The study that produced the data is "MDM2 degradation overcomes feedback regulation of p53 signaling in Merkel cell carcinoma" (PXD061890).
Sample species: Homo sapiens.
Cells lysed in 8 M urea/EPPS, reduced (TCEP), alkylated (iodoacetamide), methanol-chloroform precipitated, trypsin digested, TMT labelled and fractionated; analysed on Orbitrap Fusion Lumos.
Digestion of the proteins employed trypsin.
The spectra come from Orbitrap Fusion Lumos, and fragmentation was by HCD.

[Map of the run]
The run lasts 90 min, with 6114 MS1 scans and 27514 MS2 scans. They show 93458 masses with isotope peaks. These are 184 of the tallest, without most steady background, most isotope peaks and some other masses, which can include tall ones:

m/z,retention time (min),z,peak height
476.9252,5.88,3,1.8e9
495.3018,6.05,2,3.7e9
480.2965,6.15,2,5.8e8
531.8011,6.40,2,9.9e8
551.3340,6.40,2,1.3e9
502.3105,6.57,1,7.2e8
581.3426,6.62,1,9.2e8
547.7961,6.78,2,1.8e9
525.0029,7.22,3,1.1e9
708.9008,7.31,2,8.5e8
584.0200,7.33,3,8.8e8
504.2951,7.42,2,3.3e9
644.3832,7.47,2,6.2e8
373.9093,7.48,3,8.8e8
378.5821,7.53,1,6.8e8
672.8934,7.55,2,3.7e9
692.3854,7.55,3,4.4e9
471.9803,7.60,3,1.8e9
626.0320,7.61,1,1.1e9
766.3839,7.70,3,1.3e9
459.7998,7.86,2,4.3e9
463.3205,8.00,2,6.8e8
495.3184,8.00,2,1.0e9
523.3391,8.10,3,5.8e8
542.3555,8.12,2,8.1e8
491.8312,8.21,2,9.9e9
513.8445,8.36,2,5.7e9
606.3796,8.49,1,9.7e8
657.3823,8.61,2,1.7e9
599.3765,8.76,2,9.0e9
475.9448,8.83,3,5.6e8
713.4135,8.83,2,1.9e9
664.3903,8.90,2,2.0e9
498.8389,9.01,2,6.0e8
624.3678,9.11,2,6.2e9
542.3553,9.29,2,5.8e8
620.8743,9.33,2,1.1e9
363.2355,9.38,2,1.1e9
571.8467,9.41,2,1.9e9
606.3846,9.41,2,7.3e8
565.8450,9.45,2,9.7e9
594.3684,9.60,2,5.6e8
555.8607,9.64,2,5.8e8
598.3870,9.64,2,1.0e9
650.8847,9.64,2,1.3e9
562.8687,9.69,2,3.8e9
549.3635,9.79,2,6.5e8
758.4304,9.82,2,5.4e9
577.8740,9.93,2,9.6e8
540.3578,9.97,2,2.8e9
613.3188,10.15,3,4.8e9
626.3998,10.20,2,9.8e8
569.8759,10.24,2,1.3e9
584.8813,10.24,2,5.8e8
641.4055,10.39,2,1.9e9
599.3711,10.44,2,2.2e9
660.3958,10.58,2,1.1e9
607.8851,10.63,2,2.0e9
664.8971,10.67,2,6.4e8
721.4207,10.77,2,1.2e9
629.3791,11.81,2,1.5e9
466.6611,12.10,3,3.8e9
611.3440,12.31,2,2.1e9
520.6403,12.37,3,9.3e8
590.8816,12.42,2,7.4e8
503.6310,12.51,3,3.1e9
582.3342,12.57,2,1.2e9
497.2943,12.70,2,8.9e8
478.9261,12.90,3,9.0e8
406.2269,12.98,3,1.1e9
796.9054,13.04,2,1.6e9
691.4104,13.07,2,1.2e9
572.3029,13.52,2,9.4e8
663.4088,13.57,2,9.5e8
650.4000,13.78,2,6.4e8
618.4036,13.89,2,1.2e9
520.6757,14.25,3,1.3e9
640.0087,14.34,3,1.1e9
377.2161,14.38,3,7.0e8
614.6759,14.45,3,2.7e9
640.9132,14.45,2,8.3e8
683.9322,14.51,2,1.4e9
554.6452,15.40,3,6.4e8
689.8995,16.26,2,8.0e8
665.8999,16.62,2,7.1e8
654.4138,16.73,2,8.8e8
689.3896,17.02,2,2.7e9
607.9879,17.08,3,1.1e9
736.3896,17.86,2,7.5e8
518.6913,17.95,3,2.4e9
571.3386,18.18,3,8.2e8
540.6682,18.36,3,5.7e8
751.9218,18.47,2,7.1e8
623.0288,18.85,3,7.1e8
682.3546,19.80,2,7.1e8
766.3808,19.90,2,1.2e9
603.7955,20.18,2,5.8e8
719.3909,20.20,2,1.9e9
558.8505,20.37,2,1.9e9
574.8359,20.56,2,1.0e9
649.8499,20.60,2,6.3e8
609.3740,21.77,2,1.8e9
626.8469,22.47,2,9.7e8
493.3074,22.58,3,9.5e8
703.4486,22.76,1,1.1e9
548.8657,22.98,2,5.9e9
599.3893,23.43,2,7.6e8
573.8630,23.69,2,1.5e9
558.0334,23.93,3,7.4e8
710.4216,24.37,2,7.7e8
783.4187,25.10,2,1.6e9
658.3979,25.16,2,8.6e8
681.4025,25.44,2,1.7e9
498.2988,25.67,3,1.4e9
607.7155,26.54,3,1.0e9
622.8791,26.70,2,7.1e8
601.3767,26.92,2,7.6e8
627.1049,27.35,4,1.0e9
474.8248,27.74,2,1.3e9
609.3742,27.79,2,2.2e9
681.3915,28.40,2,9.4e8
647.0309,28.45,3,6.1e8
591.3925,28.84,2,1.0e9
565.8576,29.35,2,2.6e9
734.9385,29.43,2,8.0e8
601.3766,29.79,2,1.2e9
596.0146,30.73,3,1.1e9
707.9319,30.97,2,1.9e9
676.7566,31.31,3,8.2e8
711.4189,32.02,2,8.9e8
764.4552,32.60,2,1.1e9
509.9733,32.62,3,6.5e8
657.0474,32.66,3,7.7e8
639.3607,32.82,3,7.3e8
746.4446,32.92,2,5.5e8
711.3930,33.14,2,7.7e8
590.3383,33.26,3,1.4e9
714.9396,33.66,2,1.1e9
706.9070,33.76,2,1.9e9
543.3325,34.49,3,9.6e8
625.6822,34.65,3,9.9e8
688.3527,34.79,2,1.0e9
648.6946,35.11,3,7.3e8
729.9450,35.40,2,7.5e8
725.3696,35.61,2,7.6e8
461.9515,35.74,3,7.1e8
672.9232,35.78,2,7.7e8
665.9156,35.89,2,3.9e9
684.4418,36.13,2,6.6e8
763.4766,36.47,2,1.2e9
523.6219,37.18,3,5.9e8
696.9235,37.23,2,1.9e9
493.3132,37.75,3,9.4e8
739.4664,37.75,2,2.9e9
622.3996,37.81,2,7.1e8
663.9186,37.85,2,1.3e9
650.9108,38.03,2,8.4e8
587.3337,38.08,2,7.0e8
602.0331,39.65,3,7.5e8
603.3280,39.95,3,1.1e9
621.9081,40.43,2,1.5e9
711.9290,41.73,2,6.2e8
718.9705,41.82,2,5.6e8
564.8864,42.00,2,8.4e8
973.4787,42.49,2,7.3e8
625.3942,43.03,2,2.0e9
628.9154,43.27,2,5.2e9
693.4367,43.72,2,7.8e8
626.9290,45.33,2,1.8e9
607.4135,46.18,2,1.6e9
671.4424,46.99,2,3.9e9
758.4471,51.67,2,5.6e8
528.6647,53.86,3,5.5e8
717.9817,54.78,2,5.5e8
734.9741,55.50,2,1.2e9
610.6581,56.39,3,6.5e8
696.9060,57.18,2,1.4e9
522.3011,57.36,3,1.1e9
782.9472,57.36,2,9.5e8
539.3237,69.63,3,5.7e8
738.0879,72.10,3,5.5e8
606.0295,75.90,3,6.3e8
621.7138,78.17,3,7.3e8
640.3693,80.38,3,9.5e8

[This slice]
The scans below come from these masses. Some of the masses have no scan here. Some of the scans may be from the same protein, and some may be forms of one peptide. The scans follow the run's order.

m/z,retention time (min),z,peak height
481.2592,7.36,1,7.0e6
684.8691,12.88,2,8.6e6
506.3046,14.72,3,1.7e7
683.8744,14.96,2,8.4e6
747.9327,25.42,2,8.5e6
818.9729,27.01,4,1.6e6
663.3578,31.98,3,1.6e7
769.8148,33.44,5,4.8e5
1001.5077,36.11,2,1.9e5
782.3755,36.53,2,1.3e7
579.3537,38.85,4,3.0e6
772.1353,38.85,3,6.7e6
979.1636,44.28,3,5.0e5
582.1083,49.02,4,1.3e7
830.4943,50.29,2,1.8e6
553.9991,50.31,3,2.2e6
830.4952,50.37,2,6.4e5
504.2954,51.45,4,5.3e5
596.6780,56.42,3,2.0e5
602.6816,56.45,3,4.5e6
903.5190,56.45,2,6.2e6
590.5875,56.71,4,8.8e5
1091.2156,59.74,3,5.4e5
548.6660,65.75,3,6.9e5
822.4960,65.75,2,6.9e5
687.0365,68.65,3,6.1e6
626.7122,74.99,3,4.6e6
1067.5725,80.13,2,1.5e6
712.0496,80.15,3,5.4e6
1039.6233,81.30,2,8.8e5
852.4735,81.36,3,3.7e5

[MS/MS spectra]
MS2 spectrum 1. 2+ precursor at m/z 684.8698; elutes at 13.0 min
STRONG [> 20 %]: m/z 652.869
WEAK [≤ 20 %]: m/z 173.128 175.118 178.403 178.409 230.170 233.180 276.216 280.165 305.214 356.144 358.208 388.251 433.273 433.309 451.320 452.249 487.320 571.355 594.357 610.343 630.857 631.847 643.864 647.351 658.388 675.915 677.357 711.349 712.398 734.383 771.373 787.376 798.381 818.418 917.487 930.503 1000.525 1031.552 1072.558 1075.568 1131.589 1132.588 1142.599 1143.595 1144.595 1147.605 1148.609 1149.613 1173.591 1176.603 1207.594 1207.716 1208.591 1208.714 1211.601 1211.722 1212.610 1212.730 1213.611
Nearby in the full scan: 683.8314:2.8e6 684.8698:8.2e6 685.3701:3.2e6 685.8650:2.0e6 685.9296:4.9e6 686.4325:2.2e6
Peptide candidates:
- [TMTpro]-M[Oxidation]VC[Carbamidomethyl]SPVTVR 90%
Source protein: Nuclear envelope pore membrane protein POM 121 (POM121, Q96HA1) (or a close relative)
What each peak is:
175.12  y1+
571.36  y5+
658.39  y6+
818.42  y7+
917.49  y8+
452.25  b1+
711.35  b3+
798.38  b4+
358.21  y3-NH3+
487.32  b2-CH4SO+
647.35  b3-CH4SO+
734.38  b4-CH4SO+
930.50  b6-CH4SO+
1031.55  b7-CH4SO+
1176.60  b8-H2O+
652.87  parent-CH4SO++
305.21  intact tag

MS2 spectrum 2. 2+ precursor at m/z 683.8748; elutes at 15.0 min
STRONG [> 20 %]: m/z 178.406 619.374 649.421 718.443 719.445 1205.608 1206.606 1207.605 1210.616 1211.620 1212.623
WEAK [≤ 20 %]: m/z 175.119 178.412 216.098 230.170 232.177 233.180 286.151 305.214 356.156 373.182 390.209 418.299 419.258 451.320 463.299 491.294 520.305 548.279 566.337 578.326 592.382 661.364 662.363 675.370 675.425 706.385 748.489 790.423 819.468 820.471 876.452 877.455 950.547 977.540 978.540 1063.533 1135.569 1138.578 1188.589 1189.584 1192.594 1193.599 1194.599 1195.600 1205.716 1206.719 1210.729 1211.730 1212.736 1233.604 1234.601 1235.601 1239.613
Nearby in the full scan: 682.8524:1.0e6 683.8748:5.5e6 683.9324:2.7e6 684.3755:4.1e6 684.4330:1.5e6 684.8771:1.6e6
Peptide candidates:
- [TMTpro]-WSQLGTSQR 80%
Source protein: Sentrin-specific protease 3 (SENP3, Q9H4L4), if the peptide is right
What each peak is:
175.12  y1+
390.21  y3+
548.28  y5+
661.36  y6+
876.45  y8+
491.29  b1+
578.33  b2+
706.39  b3+
819.47  b4+
977.54  b6+
286.15  y2-NH3+
373.18  y3-NH3+
463.30  a1+
305.21  intact tag

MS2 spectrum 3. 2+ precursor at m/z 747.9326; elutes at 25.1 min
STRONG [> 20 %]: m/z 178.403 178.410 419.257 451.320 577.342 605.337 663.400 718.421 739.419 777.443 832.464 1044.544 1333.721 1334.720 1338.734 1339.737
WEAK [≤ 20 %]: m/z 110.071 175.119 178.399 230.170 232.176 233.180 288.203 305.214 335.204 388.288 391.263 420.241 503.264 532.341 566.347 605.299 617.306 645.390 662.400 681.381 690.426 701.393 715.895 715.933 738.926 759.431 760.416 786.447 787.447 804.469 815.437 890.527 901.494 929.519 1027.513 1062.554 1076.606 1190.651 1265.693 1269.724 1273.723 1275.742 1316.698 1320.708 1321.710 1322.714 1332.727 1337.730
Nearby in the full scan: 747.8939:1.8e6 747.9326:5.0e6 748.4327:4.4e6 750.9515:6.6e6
Peptide candidates:
- [TMTpro]-NWINPDK[TMTpro] 99%
Source protein: DnaJ homolog subfamily A member 2 (DNAJA2, O60884)
What each peak is:
451.32  y1+
566.35  y2+
663.40  y3+
777.44  y4+
890.53  y5+
1076.61  y6+
419.26  b1+
605.34  b2+
718.42  b3+
832.46  b4+
929.52  b5+
1044.54  b6+
645.39  y3-H2O+
759.43  y4-H2O+
760.42  y4-NH3+
701.39  b3-NH3+
815.44  b4-NH3+
1027.51  b6-NH3+
391.26  a1+
577.34  a2+
690.43  a3+
804.47  a4+
738.93  parent-H2O++
739.42  parent-NH3++
305.21  intact tag

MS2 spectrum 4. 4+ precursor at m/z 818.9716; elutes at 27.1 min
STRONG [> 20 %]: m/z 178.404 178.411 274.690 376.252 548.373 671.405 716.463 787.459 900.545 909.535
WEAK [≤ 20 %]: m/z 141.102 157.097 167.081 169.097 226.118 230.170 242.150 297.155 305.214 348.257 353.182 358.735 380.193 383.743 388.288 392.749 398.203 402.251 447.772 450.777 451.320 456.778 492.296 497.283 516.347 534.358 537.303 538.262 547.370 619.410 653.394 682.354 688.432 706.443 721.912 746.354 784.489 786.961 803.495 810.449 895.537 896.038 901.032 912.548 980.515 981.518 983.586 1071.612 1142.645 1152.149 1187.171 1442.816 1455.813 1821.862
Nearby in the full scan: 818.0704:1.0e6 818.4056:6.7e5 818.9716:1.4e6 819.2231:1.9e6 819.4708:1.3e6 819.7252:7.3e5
Peptide candidates:
- [TMTpro]-APPTLQAETATK[TMTpro]PQATSAPSPAPK[TMTpro] 99%
Source protein: Nuclear envelope pore membrane protein POM 121 (POM121, Q96HA1) (or a close relative)
What each peak is:
451.32  y1+
548.37  y2+
274.69  y2++
619.41  y3+
716.46  y4+
358.74  y4++
803.50  y5+
402.25  y5++
900.55  y6+
450.78  y6++
1455.81  y12+
376.25  b1+
671.41  b4+
784.49  b5+
912.55  b6+
983.59  b7+
909.54  b12++
1187.17  b18++
1142.65  y9-NH3+
653.39  b4-H2O+
348.26  a1+
141.10  int(AP-CO)
169.10  int(AP)
226.12  int(PQ)
242.15  int(LQ)
297.16  int(PQA)
353.18  int(APSP)
398.20  int(PQAT)
516.35  int(TK[TMTpro]-H2O)
534.36  int(TK[TMTpro])
537.30  int(PPTLQ)
706.44  int(TATK[TMTpro])
305.21  intact tag

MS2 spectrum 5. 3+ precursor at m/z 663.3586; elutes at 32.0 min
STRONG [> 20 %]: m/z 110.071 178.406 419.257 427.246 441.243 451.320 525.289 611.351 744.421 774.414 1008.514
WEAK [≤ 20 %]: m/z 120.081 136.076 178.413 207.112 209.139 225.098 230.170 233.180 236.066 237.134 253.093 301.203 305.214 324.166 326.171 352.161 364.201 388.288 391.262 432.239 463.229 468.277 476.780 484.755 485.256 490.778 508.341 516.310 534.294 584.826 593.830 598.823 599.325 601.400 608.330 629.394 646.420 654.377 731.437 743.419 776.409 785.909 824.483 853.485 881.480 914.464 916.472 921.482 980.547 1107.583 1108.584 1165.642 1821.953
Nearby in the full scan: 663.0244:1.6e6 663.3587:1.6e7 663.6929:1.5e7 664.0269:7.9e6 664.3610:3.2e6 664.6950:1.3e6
Peptide candidates:
- [TMTpro]-NPIDHVSFYC[Carbamidomethyl]K[TMTpro] 99%
Source protein: Deoxynucleoside triphosphate triphosphohydrolase SAMHD1 (SAMHD1, Q9Y3Z3)
What each peak is:
451.32  y1+
611.35  y2+
774.41  y3+
921.48  y4+
1008.51  y5+
1107.58  y6+
419.26  b1+
516.31  b2+
629.39  b3+
744.42  b4+
881.48  b5+
441.24  b5++
980.55  b6+
490.78  b6++
534.29  b7++
432.24  b5-H2O++
525.29  b7-H2O++
598.82  b8-H2O++
391.26  a1+
601.40  a3+
853.49  a5+
209.14  int(HV-CO)
225.10  int(DH-CO)
237.13  int(HV)
253.09  int(DH)
324.17  int(HVS)
326.17  int(PID)
352.16  int(DHV)
463.23  int(PIDH)
110.07  imm H
120.08  imm F
136.08  imm Y
305.21  intact tag
599.33  b8-H2O++ iso1
1108.58  y6+ iso1

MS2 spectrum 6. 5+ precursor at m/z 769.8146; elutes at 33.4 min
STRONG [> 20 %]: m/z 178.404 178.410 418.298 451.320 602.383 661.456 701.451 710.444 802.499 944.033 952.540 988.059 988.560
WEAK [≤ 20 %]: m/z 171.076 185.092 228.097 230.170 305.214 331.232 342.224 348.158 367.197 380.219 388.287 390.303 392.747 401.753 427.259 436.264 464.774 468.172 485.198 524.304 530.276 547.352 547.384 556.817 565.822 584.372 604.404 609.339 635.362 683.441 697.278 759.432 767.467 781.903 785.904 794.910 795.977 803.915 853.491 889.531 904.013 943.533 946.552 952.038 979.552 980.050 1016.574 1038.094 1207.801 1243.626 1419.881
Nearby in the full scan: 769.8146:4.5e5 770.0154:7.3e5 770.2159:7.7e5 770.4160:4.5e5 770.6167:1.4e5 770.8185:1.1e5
Peptide candidates:
- [TMTpro]-IPSVTSGTTSSSNTM[Oxidation]VAPTDGNPDNK[TMTpro]PIK[TMTpro] 99%
Source protein: Protein furry homolog-like (FRYL, O94915)
What each peak is:
451.32  y1+
661.46  y3+
331.23  y3++
547.38  y4++
1207.80  y5+
604.40  y5++
1419.88  y7+
710.44  y7++
767.47  y8++
795.98  y9++
853.49  y10++
904.01  y11++
952.54  y12++
635.36  y12+++
988.06  y13++
418.30  b1+
602.38  b3+
701.45  b4+
802.50  b5+
889.53  b6+
946.55  b7+
943.53  y12-H2O++
944.03  y12-NH3++
979.55  y13-NH3++
584.37  b3-H2O+
683.44  b4-H2O+
390.30  a1+
185.09  int(PS)
348.16  int(TM[Oxidation]V)
485.20  int(PTDGN)
547.35  int(NK[TMTpro])
759.43  int(PDNK[TMTpro])
305.21  intact tag
980.05  y13-NH3++ iso1
988.56  y13++ iso1

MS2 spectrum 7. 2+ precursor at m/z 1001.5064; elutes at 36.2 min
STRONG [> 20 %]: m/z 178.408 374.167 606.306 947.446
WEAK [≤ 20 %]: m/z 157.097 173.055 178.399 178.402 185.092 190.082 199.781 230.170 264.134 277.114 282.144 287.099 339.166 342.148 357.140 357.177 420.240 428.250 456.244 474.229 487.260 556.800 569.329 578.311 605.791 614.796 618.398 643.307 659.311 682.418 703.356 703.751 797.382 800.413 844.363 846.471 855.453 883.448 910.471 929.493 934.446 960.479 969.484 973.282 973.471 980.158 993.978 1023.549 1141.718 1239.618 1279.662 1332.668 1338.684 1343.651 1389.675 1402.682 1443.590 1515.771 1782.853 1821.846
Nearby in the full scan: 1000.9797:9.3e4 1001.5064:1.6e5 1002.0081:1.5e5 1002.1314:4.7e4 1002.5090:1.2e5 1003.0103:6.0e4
Peptide candidates:
- [TMTpro]-DGEPPM[Oxidation]PTTGVILPSGN 99%
Source protein: Protein furry homolog-like (FRYL, O94915)
What each peak is:
190.08  y2+
277.11  y3+
374.17  y4+
420.24  b1+
606.31  b3+
703.36  b4+
800.41  b5+
947.45  b6+
1402.68  b11+
1515.77  b12+
173.06  y2-NH3+
357.14  y4-NH3+
883.45  b6-CH4SO+
1239.62  b10-CH4SO+
1338.68  b11-CH4SO+
578.31  a3+
342.15  int(PPM[Oxidation])
357.18  int(PTTG)
456.24  int(PTTGV)
569.33  int(PTTGVI)

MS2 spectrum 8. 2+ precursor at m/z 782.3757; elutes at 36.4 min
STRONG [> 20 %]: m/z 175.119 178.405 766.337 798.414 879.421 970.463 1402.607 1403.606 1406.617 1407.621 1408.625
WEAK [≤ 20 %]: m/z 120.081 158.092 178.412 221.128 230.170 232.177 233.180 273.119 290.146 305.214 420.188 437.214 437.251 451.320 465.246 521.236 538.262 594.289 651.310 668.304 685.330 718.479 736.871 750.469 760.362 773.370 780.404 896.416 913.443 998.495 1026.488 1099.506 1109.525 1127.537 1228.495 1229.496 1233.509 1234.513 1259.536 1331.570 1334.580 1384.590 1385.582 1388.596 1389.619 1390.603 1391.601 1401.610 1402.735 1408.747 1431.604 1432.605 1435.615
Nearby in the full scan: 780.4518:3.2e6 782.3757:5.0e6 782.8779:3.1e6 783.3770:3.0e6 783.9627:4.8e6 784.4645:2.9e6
Peptide candidates:
- [TMTpro]-C[Carbamidomethyl]EGDIFTFDR 99%
Source protein: Protein capicua homolog (CIC, Q96RK0)
What each peak is:
175.12  y1+
290.15  y2+
437.21  y3+
538.26  y4+
685.33  y5+
798.41  y6+
913.44  y7+
970.46  y8+
1099.51  y9+
465.25  b1+
594.29  b2+
651.31  b3+
766.34  b4+
879.42  b5+
1026.49  b6+
1127.54  b7+
1389.62  b9+
158.09  y1-NH3+
273.12  y2-NH3+
420.19  y3-NH3+
521.24  y4-NH3+
668.30  y5-NH3+
780.40  y6-H2O+
896.42  y7-NH3+
1109.53  b7-H2O+
437.25  a1+
998.50  a6+
773.37  parent-H2O++
120.08  imm F
305.21  intact tag

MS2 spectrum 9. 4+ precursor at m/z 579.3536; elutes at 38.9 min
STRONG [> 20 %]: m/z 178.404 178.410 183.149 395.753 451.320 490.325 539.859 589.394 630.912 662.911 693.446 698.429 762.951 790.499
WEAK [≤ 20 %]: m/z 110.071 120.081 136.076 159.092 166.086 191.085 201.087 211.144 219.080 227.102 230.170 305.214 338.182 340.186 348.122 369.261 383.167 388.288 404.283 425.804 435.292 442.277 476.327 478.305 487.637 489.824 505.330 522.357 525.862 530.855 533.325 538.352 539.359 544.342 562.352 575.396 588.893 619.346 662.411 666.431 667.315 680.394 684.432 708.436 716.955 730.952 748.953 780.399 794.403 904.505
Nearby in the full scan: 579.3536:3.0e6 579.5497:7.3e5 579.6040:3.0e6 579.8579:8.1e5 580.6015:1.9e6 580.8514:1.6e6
Peptide candidates:
- [TMTpro]-K[TMTpro]IEVVM[Oxidation]AEPLEK[TMTpro] 99%
Source protein: Protein furry homolog-like (FRYL, O94915)
What each peak is:
451.32  y1+
693.45  y3+
790.50  y4+
395.75  y4++
369.26  b1++
425.80  b2++
490.33  b3++
539.86  b4++
589.39  b5++
662.91  b6++
698.43  b7++
762.95  b8++
562.35  y2-H2O+
530.86  b4-H2O++
183.15  int(PL-CO)
191.09  int(M[Oxidation]A-CO)
201.09  int(AE)
211.14  int(PL)
219.08  int(M[Oxidation]A)
227.10  int(EP)
340.19  int(EPL)
348.12  int(M[Oxidation]AE)
305.21  intact tag

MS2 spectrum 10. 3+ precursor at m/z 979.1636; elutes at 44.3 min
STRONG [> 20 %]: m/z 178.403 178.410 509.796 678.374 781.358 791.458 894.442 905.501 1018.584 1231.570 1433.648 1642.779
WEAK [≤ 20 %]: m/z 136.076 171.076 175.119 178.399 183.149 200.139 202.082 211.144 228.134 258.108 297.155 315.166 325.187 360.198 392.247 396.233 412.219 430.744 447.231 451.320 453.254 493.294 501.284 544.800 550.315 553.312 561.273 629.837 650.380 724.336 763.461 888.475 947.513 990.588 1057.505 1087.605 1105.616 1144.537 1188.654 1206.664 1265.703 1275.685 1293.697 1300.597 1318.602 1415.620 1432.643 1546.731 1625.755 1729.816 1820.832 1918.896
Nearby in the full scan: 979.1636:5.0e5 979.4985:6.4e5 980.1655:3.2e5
Peptide candidates:
- [TMTpro]-STGQLNLSTSPINSSSYLGYNSNAR 99%
Source protein: Protein furry homolog-like (FRYL, O94915)
What each peak is:
175.12  y1+
360.20  y3+
447.23  y4+
561.27  y5+
724.34  y6+
781.36  y7+
894.44  y8+
1057.51  y9+
1144.54  y10+
1231.57  y11+
1318.60  y12+
1432.64  y13+
1642.78  y15+
1729.82  y16+
392.25  b1+
493.29  b2+
550.32  b3+
678.37  b4+
791.46  b5+
905.50  b6+
1018.58  b7+
1105.62  b8+
1206.66  b9+
1293.70  b10+
1300.60  y12-H2O+
1415.62  y13-NH3+
1625.76  y15-NH3+
888.48  b6-NH3+
1087.61  b8-H2O+
1188.65  b9-H2O+
1275.69  b10-H2O+
650.38  a4+
763.46  a5+
990.59  a7+
1265.70  a10+
183.15  int(PI-CO)
200.14  int(LN-CO)
202.08  int(NS)
211.14  int(PI)
228.13  int(LN)
297.16  int(NLS-H2O)
315.17  int(NLS)
325.19  int(PIN)
412.22  int(SPIN)
136.08  imm Y
1433.65  y13+ iso1

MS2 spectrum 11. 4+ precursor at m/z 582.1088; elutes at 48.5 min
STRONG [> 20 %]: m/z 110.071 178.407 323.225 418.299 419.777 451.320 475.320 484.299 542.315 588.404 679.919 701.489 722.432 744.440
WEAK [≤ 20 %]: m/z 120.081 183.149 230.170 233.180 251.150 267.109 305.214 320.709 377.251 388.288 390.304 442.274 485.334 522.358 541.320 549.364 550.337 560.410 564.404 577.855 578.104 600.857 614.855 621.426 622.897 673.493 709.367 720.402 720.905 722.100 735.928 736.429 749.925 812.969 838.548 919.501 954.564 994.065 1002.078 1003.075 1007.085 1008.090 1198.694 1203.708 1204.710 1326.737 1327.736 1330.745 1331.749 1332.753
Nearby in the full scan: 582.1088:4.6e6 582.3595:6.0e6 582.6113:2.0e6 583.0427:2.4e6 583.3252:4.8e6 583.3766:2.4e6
Peptide candidates: not identified

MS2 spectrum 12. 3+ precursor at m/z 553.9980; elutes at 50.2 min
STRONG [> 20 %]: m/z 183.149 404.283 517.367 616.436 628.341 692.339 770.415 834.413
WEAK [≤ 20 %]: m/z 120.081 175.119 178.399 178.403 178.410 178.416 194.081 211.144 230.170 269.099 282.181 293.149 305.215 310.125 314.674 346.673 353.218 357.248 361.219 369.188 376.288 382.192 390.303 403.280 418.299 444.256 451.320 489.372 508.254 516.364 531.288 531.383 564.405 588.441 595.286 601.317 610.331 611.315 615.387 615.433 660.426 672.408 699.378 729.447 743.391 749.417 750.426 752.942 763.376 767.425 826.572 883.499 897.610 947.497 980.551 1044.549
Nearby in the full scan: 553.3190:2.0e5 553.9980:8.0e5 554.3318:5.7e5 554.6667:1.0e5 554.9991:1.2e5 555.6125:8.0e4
Peptide candidates:
- [TMTpro]-VLVPLAAPSM[Oxidation]SVR 99%
Source protein: Protein capicua homolog (CIC, Q96RK0)
What each peak is:
175.12  y1+
361.22  y3+
508.25  y4+
595.29  y5+
692.34  y6+
346.67  y6++
763.38  y7+
382.19  y7++
834.41  y8+
947.50  y9+
1044.55  y10+
404.28  b1+
517.37  b2+
616.44  b3+
826.57  b5+
897.61  b6+
444.26  y4-CH4SO+
531.29  y5-CH4SO+
628.34  y6-CH4SO+
314.67  y6-CH4SO++
699.38  y7-CH4SO+
770.42  y8-CH4SO+
883.50  y9-CH4SO+
980.55  y10-CH4SO+
376.29  a1+
489.37  a2+
588.44  a3+
183.15  int(PL-CO)
211.14  int(PL)
282.18  int(PLA)
353.22  int(PLAA)
305.22  intact tag

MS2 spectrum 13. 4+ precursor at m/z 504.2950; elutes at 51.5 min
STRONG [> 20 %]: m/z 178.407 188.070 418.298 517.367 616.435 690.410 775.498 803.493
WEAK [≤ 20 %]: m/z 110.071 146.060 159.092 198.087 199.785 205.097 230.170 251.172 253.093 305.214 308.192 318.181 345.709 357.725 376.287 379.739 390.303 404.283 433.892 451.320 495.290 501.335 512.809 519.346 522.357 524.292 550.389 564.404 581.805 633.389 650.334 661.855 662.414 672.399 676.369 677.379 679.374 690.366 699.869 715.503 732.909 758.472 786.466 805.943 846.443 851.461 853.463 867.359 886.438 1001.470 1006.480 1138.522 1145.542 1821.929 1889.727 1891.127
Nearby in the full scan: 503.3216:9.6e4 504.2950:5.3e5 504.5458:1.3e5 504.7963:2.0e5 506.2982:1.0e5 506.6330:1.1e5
Peptide candidates:
- [TMTpro]-VLVVHDGFEGLAK[TMTpro] plus a sodium ion in place of a proton (+21.982 Da), site not determined 90%
Source protein: ATP-dependent 6-phosphofructokinase, muscle type (PFKM, P08237)
What each peak is:
451.32  y1+
522.36  y2+
524.29  y7++
581.81  y8++
650.33  y9++
433.89  y9+++
699.87  y10++
805.94  y12++
404.28  b1+
517.37  b2+
616.44  b3+
715.50  b4+
512.81  b7++
661.86  b9++
690.37  b10++
376.29  a1+
110.07  imm H
305.21  intact tag

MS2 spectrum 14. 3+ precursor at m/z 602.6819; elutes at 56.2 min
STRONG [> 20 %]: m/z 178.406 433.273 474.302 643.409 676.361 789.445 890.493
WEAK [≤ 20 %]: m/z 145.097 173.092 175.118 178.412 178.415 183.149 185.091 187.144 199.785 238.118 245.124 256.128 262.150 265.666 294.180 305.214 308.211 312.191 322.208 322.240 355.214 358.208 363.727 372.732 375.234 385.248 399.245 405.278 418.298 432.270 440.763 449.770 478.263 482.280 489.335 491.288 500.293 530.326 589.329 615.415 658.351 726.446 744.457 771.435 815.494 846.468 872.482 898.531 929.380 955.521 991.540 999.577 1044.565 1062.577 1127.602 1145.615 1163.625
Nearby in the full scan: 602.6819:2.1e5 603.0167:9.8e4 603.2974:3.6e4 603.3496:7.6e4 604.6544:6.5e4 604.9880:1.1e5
Peptide candidates:
- [TMTpro]-QPLTATTLSDVLSR 99%
Source protein: Protein furry homolog-like (FRYL, O94915)
What each peak is:
175.12  y1+
262.15  y2+
375.23  y3+
474.30  y4+
589.33  y5+
676.36  y6+
789.45  y7+
890.49  y8+
991.54  y9+
1062.58  y10+
1163.63  y11+
433.27  b1+
530.33  b2+
643.41  b3+
744.46  b4+
815.49  b5+
245.12  y2-NH3+
358.21  y3-NH3+
658.35  y6-H2O+
771.44  y7-H2O+
872.48  y8-H2O+
1044.57  y10-H2O+
1145.62  y11-H2O+
726.45  b4-H2O+
898.53  b6-H2O+
999.58  b7-H2O+
405.28  a1+
615.42  a3+
145.10  int(TA-CO)
173.09  int(TA)
294.18  int(PLT-H2O)
312.19  int(PLT)
305.21  intact tag

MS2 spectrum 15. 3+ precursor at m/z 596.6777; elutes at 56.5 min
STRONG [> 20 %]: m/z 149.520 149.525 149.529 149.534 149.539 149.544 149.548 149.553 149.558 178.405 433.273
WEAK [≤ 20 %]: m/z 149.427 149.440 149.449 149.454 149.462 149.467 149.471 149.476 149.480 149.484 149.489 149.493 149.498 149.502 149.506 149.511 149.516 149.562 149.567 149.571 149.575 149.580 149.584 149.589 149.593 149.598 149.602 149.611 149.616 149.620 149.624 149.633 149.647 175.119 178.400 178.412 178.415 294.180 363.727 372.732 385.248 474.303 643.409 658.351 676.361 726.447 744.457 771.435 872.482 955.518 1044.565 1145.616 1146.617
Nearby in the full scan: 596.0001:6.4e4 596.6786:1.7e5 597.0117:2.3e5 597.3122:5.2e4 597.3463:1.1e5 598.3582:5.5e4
Peptide candidates:
- [TMTpro]-QPLTATT[Dehydrated]LSDVLSR 35%
- [TMTpro]-QPLTATTLS[Dehydrated]DVLSR 20%
- [TMTpro]-QPLTATTLSD[Dehydrated]VLSR 20%
- [TMTpro]-QPLTAT[Dehydrated]TLSDVLSR 5%
The site of the modification is ambiguous.
Source protein: Protein furry homolog-like (FRYL, O94915)
What each peak is, assuming the first:
175.12  y1+
474.30  y4+
676.36  y6+
872.48  y8+
1044.57  y10+
1145.62  y11+
433.27  b1+
643.41  b3+
744.46  b4+
658.35  y6-H2O+
771.44  y7-H2O+
955.52  y9-H2O+
726.45  b4-H2O+
1146.62  y11+ iso1

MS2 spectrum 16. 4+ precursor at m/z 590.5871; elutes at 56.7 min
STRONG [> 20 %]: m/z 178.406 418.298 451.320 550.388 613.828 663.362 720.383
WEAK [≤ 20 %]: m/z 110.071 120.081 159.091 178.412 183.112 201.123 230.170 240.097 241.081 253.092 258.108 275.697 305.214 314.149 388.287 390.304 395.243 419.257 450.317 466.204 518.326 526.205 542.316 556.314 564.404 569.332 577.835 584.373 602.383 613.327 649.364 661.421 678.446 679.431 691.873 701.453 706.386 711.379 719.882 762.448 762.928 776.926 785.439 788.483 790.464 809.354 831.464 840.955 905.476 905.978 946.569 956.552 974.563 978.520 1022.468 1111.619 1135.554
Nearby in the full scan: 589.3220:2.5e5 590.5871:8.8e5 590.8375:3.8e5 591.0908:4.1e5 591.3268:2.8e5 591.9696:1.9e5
Peptide candidates:
- [TMTpro]-IPSVSWHDVGGLQEVK[TMTpro] 99%
Source protein: Peroxisomal ATPase PEX6 (PEX6, Q13608)
What each peak is:
451.32  y1+
550.39  y2+
275.70  y2++
679.43  y3+
418.30  b1+
602.38  b3+
701.45  b4+
788.48  b5+
974.56  b6+
1111.62  b7+
556.31  b7++
613.83  b8++
663.36  b9++
691.87  b10++
720.38  b11++
776.93  b12++
840.96  b13++
905.48  b14++
661.42  y3-H2O+
790.46  y4-NH3+
395.24  y4-H2O++
584.37  b3-H2O+
956.55  b6-H2O+
711.38  b11-H2O++
390.30  a1+
946.57  a6+
240.10  int(QE-H2O)
253.09  int(HD)
258.11  int(QE)
526.21  int(SWHD)
110.07  imm H
159.09  imm W
305.21  intact tag
905.98  b14++ iso1

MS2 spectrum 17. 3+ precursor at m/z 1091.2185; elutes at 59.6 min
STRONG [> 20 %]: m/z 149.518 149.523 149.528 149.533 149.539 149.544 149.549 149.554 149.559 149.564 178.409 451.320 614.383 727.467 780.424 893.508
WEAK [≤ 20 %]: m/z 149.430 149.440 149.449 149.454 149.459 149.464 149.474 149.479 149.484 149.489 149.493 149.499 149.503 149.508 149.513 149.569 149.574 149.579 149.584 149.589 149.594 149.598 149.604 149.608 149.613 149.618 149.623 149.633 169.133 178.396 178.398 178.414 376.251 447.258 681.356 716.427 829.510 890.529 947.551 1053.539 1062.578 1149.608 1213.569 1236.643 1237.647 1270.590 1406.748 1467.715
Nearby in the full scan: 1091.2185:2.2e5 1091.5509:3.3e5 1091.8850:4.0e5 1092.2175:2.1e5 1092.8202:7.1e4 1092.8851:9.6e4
Peptide candidates:
- [TMTpro]-AM[Oxidation]SAVLC[Carbamidomethyl]C[Carbamidomethyl]GPVADNVGLSSDGYLYK[TMTpro] 99%
Source protein: Protein furry homolog-like (FRYL, O94915)
What each peak is:
451.32  y1+
614.38  y2+
727.47  y3+
890.53  y4+
947.55  y5+
1062.58  y6+
1149.61  y7+
1236.64  y8+
1406.75  y10+
376.25  b1+
681.36  b4+
780.42  b5+
893.51  b6+
1053.54  b7+
1213.57  b8+
1270.59  b9+
716.43  b5-CH4SO+
829.51  b6-CH4SO+
1237.65  y8+ iso1

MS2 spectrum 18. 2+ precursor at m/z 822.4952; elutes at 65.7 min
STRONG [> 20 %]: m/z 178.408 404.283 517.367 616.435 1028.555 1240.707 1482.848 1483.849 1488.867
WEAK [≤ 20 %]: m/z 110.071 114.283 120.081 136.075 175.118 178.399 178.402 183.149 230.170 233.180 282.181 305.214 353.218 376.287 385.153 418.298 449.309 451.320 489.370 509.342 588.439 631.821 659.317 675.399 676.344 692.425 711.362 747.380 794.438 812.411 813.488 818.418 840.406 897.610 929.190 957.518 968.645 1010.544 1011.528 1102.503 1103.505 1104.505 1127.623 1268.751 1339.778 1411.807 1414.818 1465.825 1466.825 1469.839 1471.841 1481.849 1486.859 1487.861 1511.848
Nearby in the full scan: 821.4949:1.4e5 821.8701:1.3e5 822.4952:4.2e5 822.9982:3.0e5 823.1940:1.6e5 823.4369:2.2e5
Against scan 12, the neutral mass is about 16.00 Da lighter. Recurring here: scan 12's b1+, b2+, b3+, b6+ and y1+. Moved by the same mass: that scan's y6+ to 676.34, y7+ to 747.38, y8+ to 818.42, y10+ to 1028.56.
Peptide candidates:
- [TMTpro]-VLVPLAAPSMSVR 99%
Source protein: Protein capicua homolog (CIC, Q96RK0)
What each peak is:
175.12  y1+
676.34  y6+
747.38  y7+
818.42  y8+
1028.56  y10+
1127.62  y11+
1240.71  y12+
404.28  b1+
517.37  b2+
616.44  b3+
897.61  b6+
968.65  b7+
659.32  y6-NH3+
1010.54  y10-H2O+
1011.53  y10-NH3+
376.29  a1+
489.37  a2+
588.44  a3+
813.49  parent-H2O++
282.18  int(PLA)
353.22  int(PLAA)
305.21  intact tag

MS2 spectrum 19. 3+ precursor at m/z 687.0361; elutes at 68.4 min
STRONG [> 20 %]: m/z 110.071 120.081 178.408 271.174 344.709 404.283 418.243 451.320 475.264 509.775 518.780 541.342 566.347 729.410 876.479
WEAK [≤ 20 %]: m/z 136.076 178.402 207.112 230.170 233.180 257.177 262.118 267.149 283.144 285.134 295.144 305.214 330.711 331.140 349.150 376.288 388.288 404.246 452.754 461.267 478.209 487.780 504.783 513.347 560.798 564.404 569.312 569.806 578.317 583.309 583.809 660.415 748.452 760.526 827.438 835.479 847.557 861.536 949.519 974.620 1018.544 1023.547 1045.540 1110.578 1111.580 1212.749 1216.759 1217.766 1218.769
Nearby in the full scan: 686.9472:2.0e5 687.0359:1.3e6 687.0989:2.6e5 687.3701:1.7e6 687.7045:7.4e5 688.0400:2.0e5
Peptide candidates:
- [TMTpro]-VHFFNSFFYDK[TMTpro] 99%
Source protein: Sentrin-specific protease 3 (SENP3, Q9H4L4)
What each peak is:
451.32  y1+
566.35  y2+
729.41  y3+
876.48  y4+
1023.55  y5+
1110.58  y6+
404.28  b1+
541.34  b2+
271.17  b2++
344.71  b3++
835.48  b4+
418.24  b4++
949.52  b5+
475.26  b5++
518.78  b6++
1018.54  b6-H2O+
509.78  b6-H2O++
583.31  b7-H2O++
376.29  a1+
513.35  a2+
660.42  a3+
262.12  int(FN)
267.15  int(FF-CO)
285.13  int(HF)
295.14  int(FF)
331.14  int(FNS-H2O)
349.15  int(FNS)
110.07  imm H
120.08  imm F
136.08  imm Y
305.21  intact tag
583.81  b7-H2O++ iso1
1111.58  y6+ iso1

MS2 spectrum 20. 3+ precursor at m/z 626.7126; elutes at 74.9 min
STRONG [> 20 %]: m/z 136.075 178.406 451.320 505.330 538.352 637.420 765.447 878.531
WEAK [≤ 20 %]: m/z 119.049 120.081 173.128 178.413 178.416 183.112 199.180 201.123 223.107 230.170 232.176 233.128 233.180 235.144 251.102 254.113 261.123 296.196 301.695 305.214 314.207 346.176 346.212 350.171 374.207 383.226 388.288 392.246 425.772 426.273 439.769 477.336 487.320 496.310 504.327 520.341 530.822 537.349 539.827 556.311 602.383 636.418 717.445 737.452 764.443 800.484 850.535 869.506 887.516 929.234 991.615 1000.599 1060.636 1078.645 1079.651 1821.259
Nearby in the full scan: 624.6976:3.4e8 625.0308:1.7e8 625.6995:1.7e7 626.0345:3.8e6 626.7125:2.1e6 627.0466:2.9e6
Peptide candidates:
- [TMTpro]-SIPYIISYVSK[TMTpro] 99%
Source protein: Oxaloacetate tautomerase FAHD1, mitochondrial (FAHD1, Q6P587)
What each peak is:
451.32  y1+
538.35  y2+
637.42  y3+
800.48  y4+
887.52  y5+
1000.60  y6+
392.25  b1+
505.33  b2+
602.38  b3+
765.45  b4+
878.53  b5+
991.62  b6+
1078.65  b7+
520.34  y2-H2O+
869.51  y5-H2O+
487.32  b2-H2O+
1060.64  b7-H2O+
477.34  a2+
737.45  a4+
850.54  a5+
173.13  int(IS-CO)
183.11  int(IS-H2O)
201.12  int(IS)
223.11  int(SY-CO)
233.13  int(PY-CO)
251.10  int(SY)
261.12  int(PY)
296.20  int(IIS-H2O)
314.21  int(IIS)
350.17  int(SYV)
374.21  int(IPY)
136.08  imm Y
305.21  intact tag
1079.65  b7+ iso1

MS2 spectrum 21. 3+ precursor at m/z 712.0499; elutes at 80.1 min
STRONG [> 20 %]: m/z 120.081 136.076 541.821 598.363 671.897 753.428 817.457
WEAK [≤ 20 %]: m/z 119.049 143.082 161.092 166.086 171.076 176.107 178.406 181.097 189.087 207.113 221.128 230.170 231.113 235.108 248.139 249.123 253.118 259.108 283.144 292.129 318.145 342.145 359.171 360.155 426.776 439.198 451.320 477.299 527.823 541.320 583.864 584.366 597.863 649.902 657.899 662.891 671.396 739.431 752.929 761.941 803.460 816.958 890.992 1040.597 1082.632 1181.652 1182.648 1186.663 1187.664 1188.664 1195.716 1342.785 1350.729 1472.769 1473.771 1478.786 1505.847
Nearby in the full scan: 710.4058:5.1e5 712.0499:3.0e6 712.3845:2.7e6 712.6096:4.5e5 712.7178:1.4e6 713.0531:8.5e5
Peptide candidates:
- [TMTpro]-K[TMTpro]DTEIFYQFTSF 99%
Source protein: Prolyl endopeptidase (PREP, P48147)
What each peak is:
166.09  y1+
253.12  y2+
426.78  b2++
477.30  b3++
1082.63  b4+
541.82  b4++
1195.72  b5+
598.36  b5++
1342.79  b6+
671.90  b6++
1505.85  b7+
753.43  b7++
817.46  b8++
890.99  b9++
235.11  y2-H2O+
662.89  b6-H2O++
161.09  int(TS-CO)
171.08  int(TS-H2O)
189.09  int(TS)
221.13  int(FT-CO)
231.11  int(FT-H2O)
249.12  int(FT)
292.13  int(YQ)
439.20  int(FYQ)
120.08  imm F
136.08  imm Y

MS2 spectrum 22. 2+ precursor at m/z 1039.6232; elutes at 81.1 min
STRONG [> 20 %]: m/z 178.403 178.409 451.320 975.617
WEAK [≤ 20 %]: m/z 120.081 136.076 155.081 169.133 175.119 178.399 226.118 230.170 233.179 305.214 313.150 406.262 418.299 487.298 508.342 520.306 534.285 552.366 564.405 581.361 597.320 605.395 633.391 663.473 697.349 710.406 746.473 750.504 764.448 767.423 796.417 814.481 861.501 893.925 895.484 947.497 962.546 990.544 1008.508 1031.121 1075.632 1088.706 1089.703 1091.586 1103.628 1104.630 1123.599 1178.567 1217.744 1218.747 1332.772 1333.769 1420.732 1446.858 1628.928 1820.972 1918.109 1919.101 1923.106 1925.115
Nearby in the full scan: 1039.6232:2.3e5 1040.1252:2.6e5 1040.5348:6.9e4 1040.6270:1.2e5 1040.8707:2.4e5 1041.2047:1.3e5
Peptide candidates:
- [TMTpro]-TNLLDELPQSVLK[TMTpro] 99%
Source protein: Serine/threonine-protein kinase VRK2 (VRK2, Q86Y07)
What each peak is:
451.32  y1+
564.41  y2+
663.47  y3+
750.50  y4+
975.62  y6+
1088.71  y7+
1217.74  y8+
1332.77  y9+
406.26  b1+
520.31  b2+
633.39  b3+
746.47  b4+
861.50  b5+
990.54  b6+
1103.63  b7+
605.40  a3+
962.55  a6+
1075.63  a7+
313.15  int(PQS)
305.21  intact tag
1104.63  b7+ iso1
1218.75  y8+ iso1

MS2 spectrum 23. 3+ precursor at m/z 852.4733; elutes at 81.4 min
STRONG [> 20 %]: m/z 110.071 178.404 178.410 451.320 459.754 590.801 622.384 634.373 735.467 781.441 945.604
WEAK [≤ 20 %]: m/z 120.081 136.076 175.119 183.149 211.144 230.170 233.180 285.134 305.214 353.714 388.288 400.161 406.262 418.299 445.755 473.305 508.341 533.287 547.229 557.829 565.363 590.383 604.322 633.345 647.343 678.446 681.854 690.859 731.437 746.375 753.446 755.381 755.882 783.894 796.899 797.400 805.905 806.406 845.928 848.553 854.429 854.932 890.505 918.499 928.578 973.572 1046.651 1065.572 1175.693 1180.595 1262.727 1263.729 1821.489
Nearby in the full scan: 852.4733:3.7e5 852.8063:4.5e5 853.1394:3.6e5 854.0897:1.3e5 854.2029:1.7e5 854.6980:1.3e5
Peptide candidates:
- [TMTpro]-TLDFHFDISETPIIGNK[TMTpro] 99%
Source protein: Protein furry homolog-like (FRYL, O94915)
What each peak is:
451.32  y1+
565.36  y2+
622.38  y3+
735.47  y4+
848.55  y5+
945.60  y6+
473.31  y6++
1046.65  y7+
1175.69  y8+
1262.73  y9+
406.26  b1+
634.37  b3+
781.44  b4+
918.50  b5+
459.75  b5++
1065.57  b6+
533.29  b6++
1180.60  b7+
590.80  b7++
647.34  b8++
690.86  b9++
755.38  b10++
805.91  b11++
854.43  b12++
928.58  y6-NH3+
681.85  b9-H2O++
746.38  b10-H2O++
796.90  b11-H2O++
753.45  a4+
890.51  a5+
183.15  int(PI-CO)
211.14  int(PI)
285.13  int(FH)
400.16  int(DFH)
547.23  int(DFHF)
110.07  imm H
120.08  imm F
305.21  intact tag
755.88  b10++ iso1
797.40  b11-H2O++ iso1
806.41  b11++ iso1
854.93  b12++ iso1
1263.73  y9+ iso1

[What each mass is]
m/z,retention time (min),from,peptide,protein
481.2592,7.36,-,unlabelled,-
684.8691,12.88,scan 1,[TMTpro]-M[Oxidation]VC[Carbamidomethyl]SPVTVR,POM121 (or a close relative)
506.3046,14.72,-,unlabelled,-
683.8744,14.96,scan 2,[TMTpro]-WSQLGTSQR (uncertain),"SENP3, if the peptide is right"
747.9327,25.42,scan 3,[TMTpro]-NWINPDK[TMTpro],DNAJA2
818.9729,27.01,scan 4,[TMTpro]-APPTLQAETATK[TMTpro]PQATSAPSPAPK[TMTpro],POM121 (or a close relative)
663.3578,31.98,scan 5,[TMTpro]-NPIDHVSFYC[Carbamidomethyl]K[TMTpro],SAMHD1
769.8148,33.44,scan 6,[TMTpro]-IPSVTSGTTSSSNTM[Oxidation]VAPTDGNPDNK[TMTpro]PIK[TMTpro],FRYL
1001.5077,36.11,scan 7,[TMTpro]-DGEPPM[Oxidation]PTTGVILPSGN,FRYL
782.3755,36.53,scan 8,[TMTpro]-C[Carbamidomethyl]EGDIFTFDR,CIC
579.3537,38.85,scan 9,[TMTpro]-K[TMTpro]IEVVM[Oxidation]AEPLEK[TMTpro],FRYL
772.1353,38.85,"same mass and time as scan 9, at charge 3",[TMTpro]-K[TMTpro]IEVVM[Oxidation]AEPLEK[TMTpro],FRYL
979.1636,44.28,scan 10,[TMTpro]-STGQLNLSTSPINSSSYLGYNSNAR,FRYL
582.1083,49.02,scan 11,unlabelled,-
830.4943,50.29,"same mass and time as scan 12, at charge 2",[TMTpro]-VLVPLAAPSM[Oxidation]SVR,CIC
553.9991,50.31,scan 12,[TMTpro]-VLVPLAAPSM[Oxidation]SVR,CIC
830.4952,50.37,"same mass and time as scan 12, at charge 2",[TMTpro]-VLVPLAAPSM[Oxidation]SVR,CIC
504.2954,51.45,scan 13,"[TMTpro]-VLVVHDGFEGLAK[TMTpro] plus a sodium ion in place of a proton (+21.982 Da), site not determined",PFKM
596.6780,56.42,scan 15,[TMTpro]-QPLTATT[Dehydrated]LSDVLSR (site uncertain),FRYL
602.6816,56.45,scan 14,[TMTpro]-QPLTATTLSDVLSR,FRYL
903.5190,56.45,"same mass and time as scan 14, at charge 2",[TMTpro]-QPLTATTLSDVLSR,FRYL
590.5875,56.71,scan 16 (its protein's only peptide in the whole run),[TMTpro]-IPSVSWHDVGGLQEVK[TMTpro],PEX6 (rests on one peptide)
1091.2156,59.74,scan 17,[TMTpro]-AM[Oxidation]SAVLC[Carbamidomethyl]C[Carbamidomethyl]GPVADNVGLSSDGYLYK[TMTpro],FRYL
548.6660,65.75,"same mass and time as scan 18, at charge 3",[TMTpro]-VLVPLAAPSMSVR,CIC
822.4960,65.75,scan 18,[TMTpro]-VLVPLAAPSMSVR,CIC
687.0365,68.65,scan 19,[TMTpro]-VHFFNSFFYDK[TMTpro],SENP3
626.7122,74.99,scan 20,[TMTpro]-SIPYIISYVSK[TMTpro],FAHD1
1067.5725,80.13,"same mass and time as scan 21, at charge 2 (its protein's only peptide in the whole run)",[TMTpro]-K[TMTpro]DTEIFYQFTSF,PREP (rests on one peptide)
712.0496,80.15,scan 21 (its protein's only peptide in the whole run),[TMTpro]-K[TMTpro]DTEIFYQFTSF,PREP (rests on one peptide)
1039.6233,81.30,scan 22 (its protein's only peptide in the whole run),[TMTpro]-TNLLDELPQSVLK[TMTpro],VRK2 (rests on one peptide)
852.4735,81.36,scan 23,[TMTpro]-TLDFHFDISETPIIGNK[TMTpro],FRYL

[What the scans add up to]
- Scans 1 and 4: 2 peptides of Nuclear envelope pore membrane protein POM 121 (POM121, Q96HA1). These scans cover residues 266-274 and 678-701 of its 1249 residues. Each could also come from a close relative.
- Scans 6, 7, 9, 10, 14, 15, 17 and 23: 7 peptides of Protein furry homolog-like (FRYL, O94915). These scans cover residues 31-42, 465-481, 1111-1135, 1473-1501, 1838-1851, 1914-1938 and 2292-2308 of its 3013 residues.
- Scans 8, 12 and 18: 2 peptides of Protein capicua homolog (CIC, Q96RK0). These scans cover residues 1831-1843 and 2341-2350 of its 2517 residues.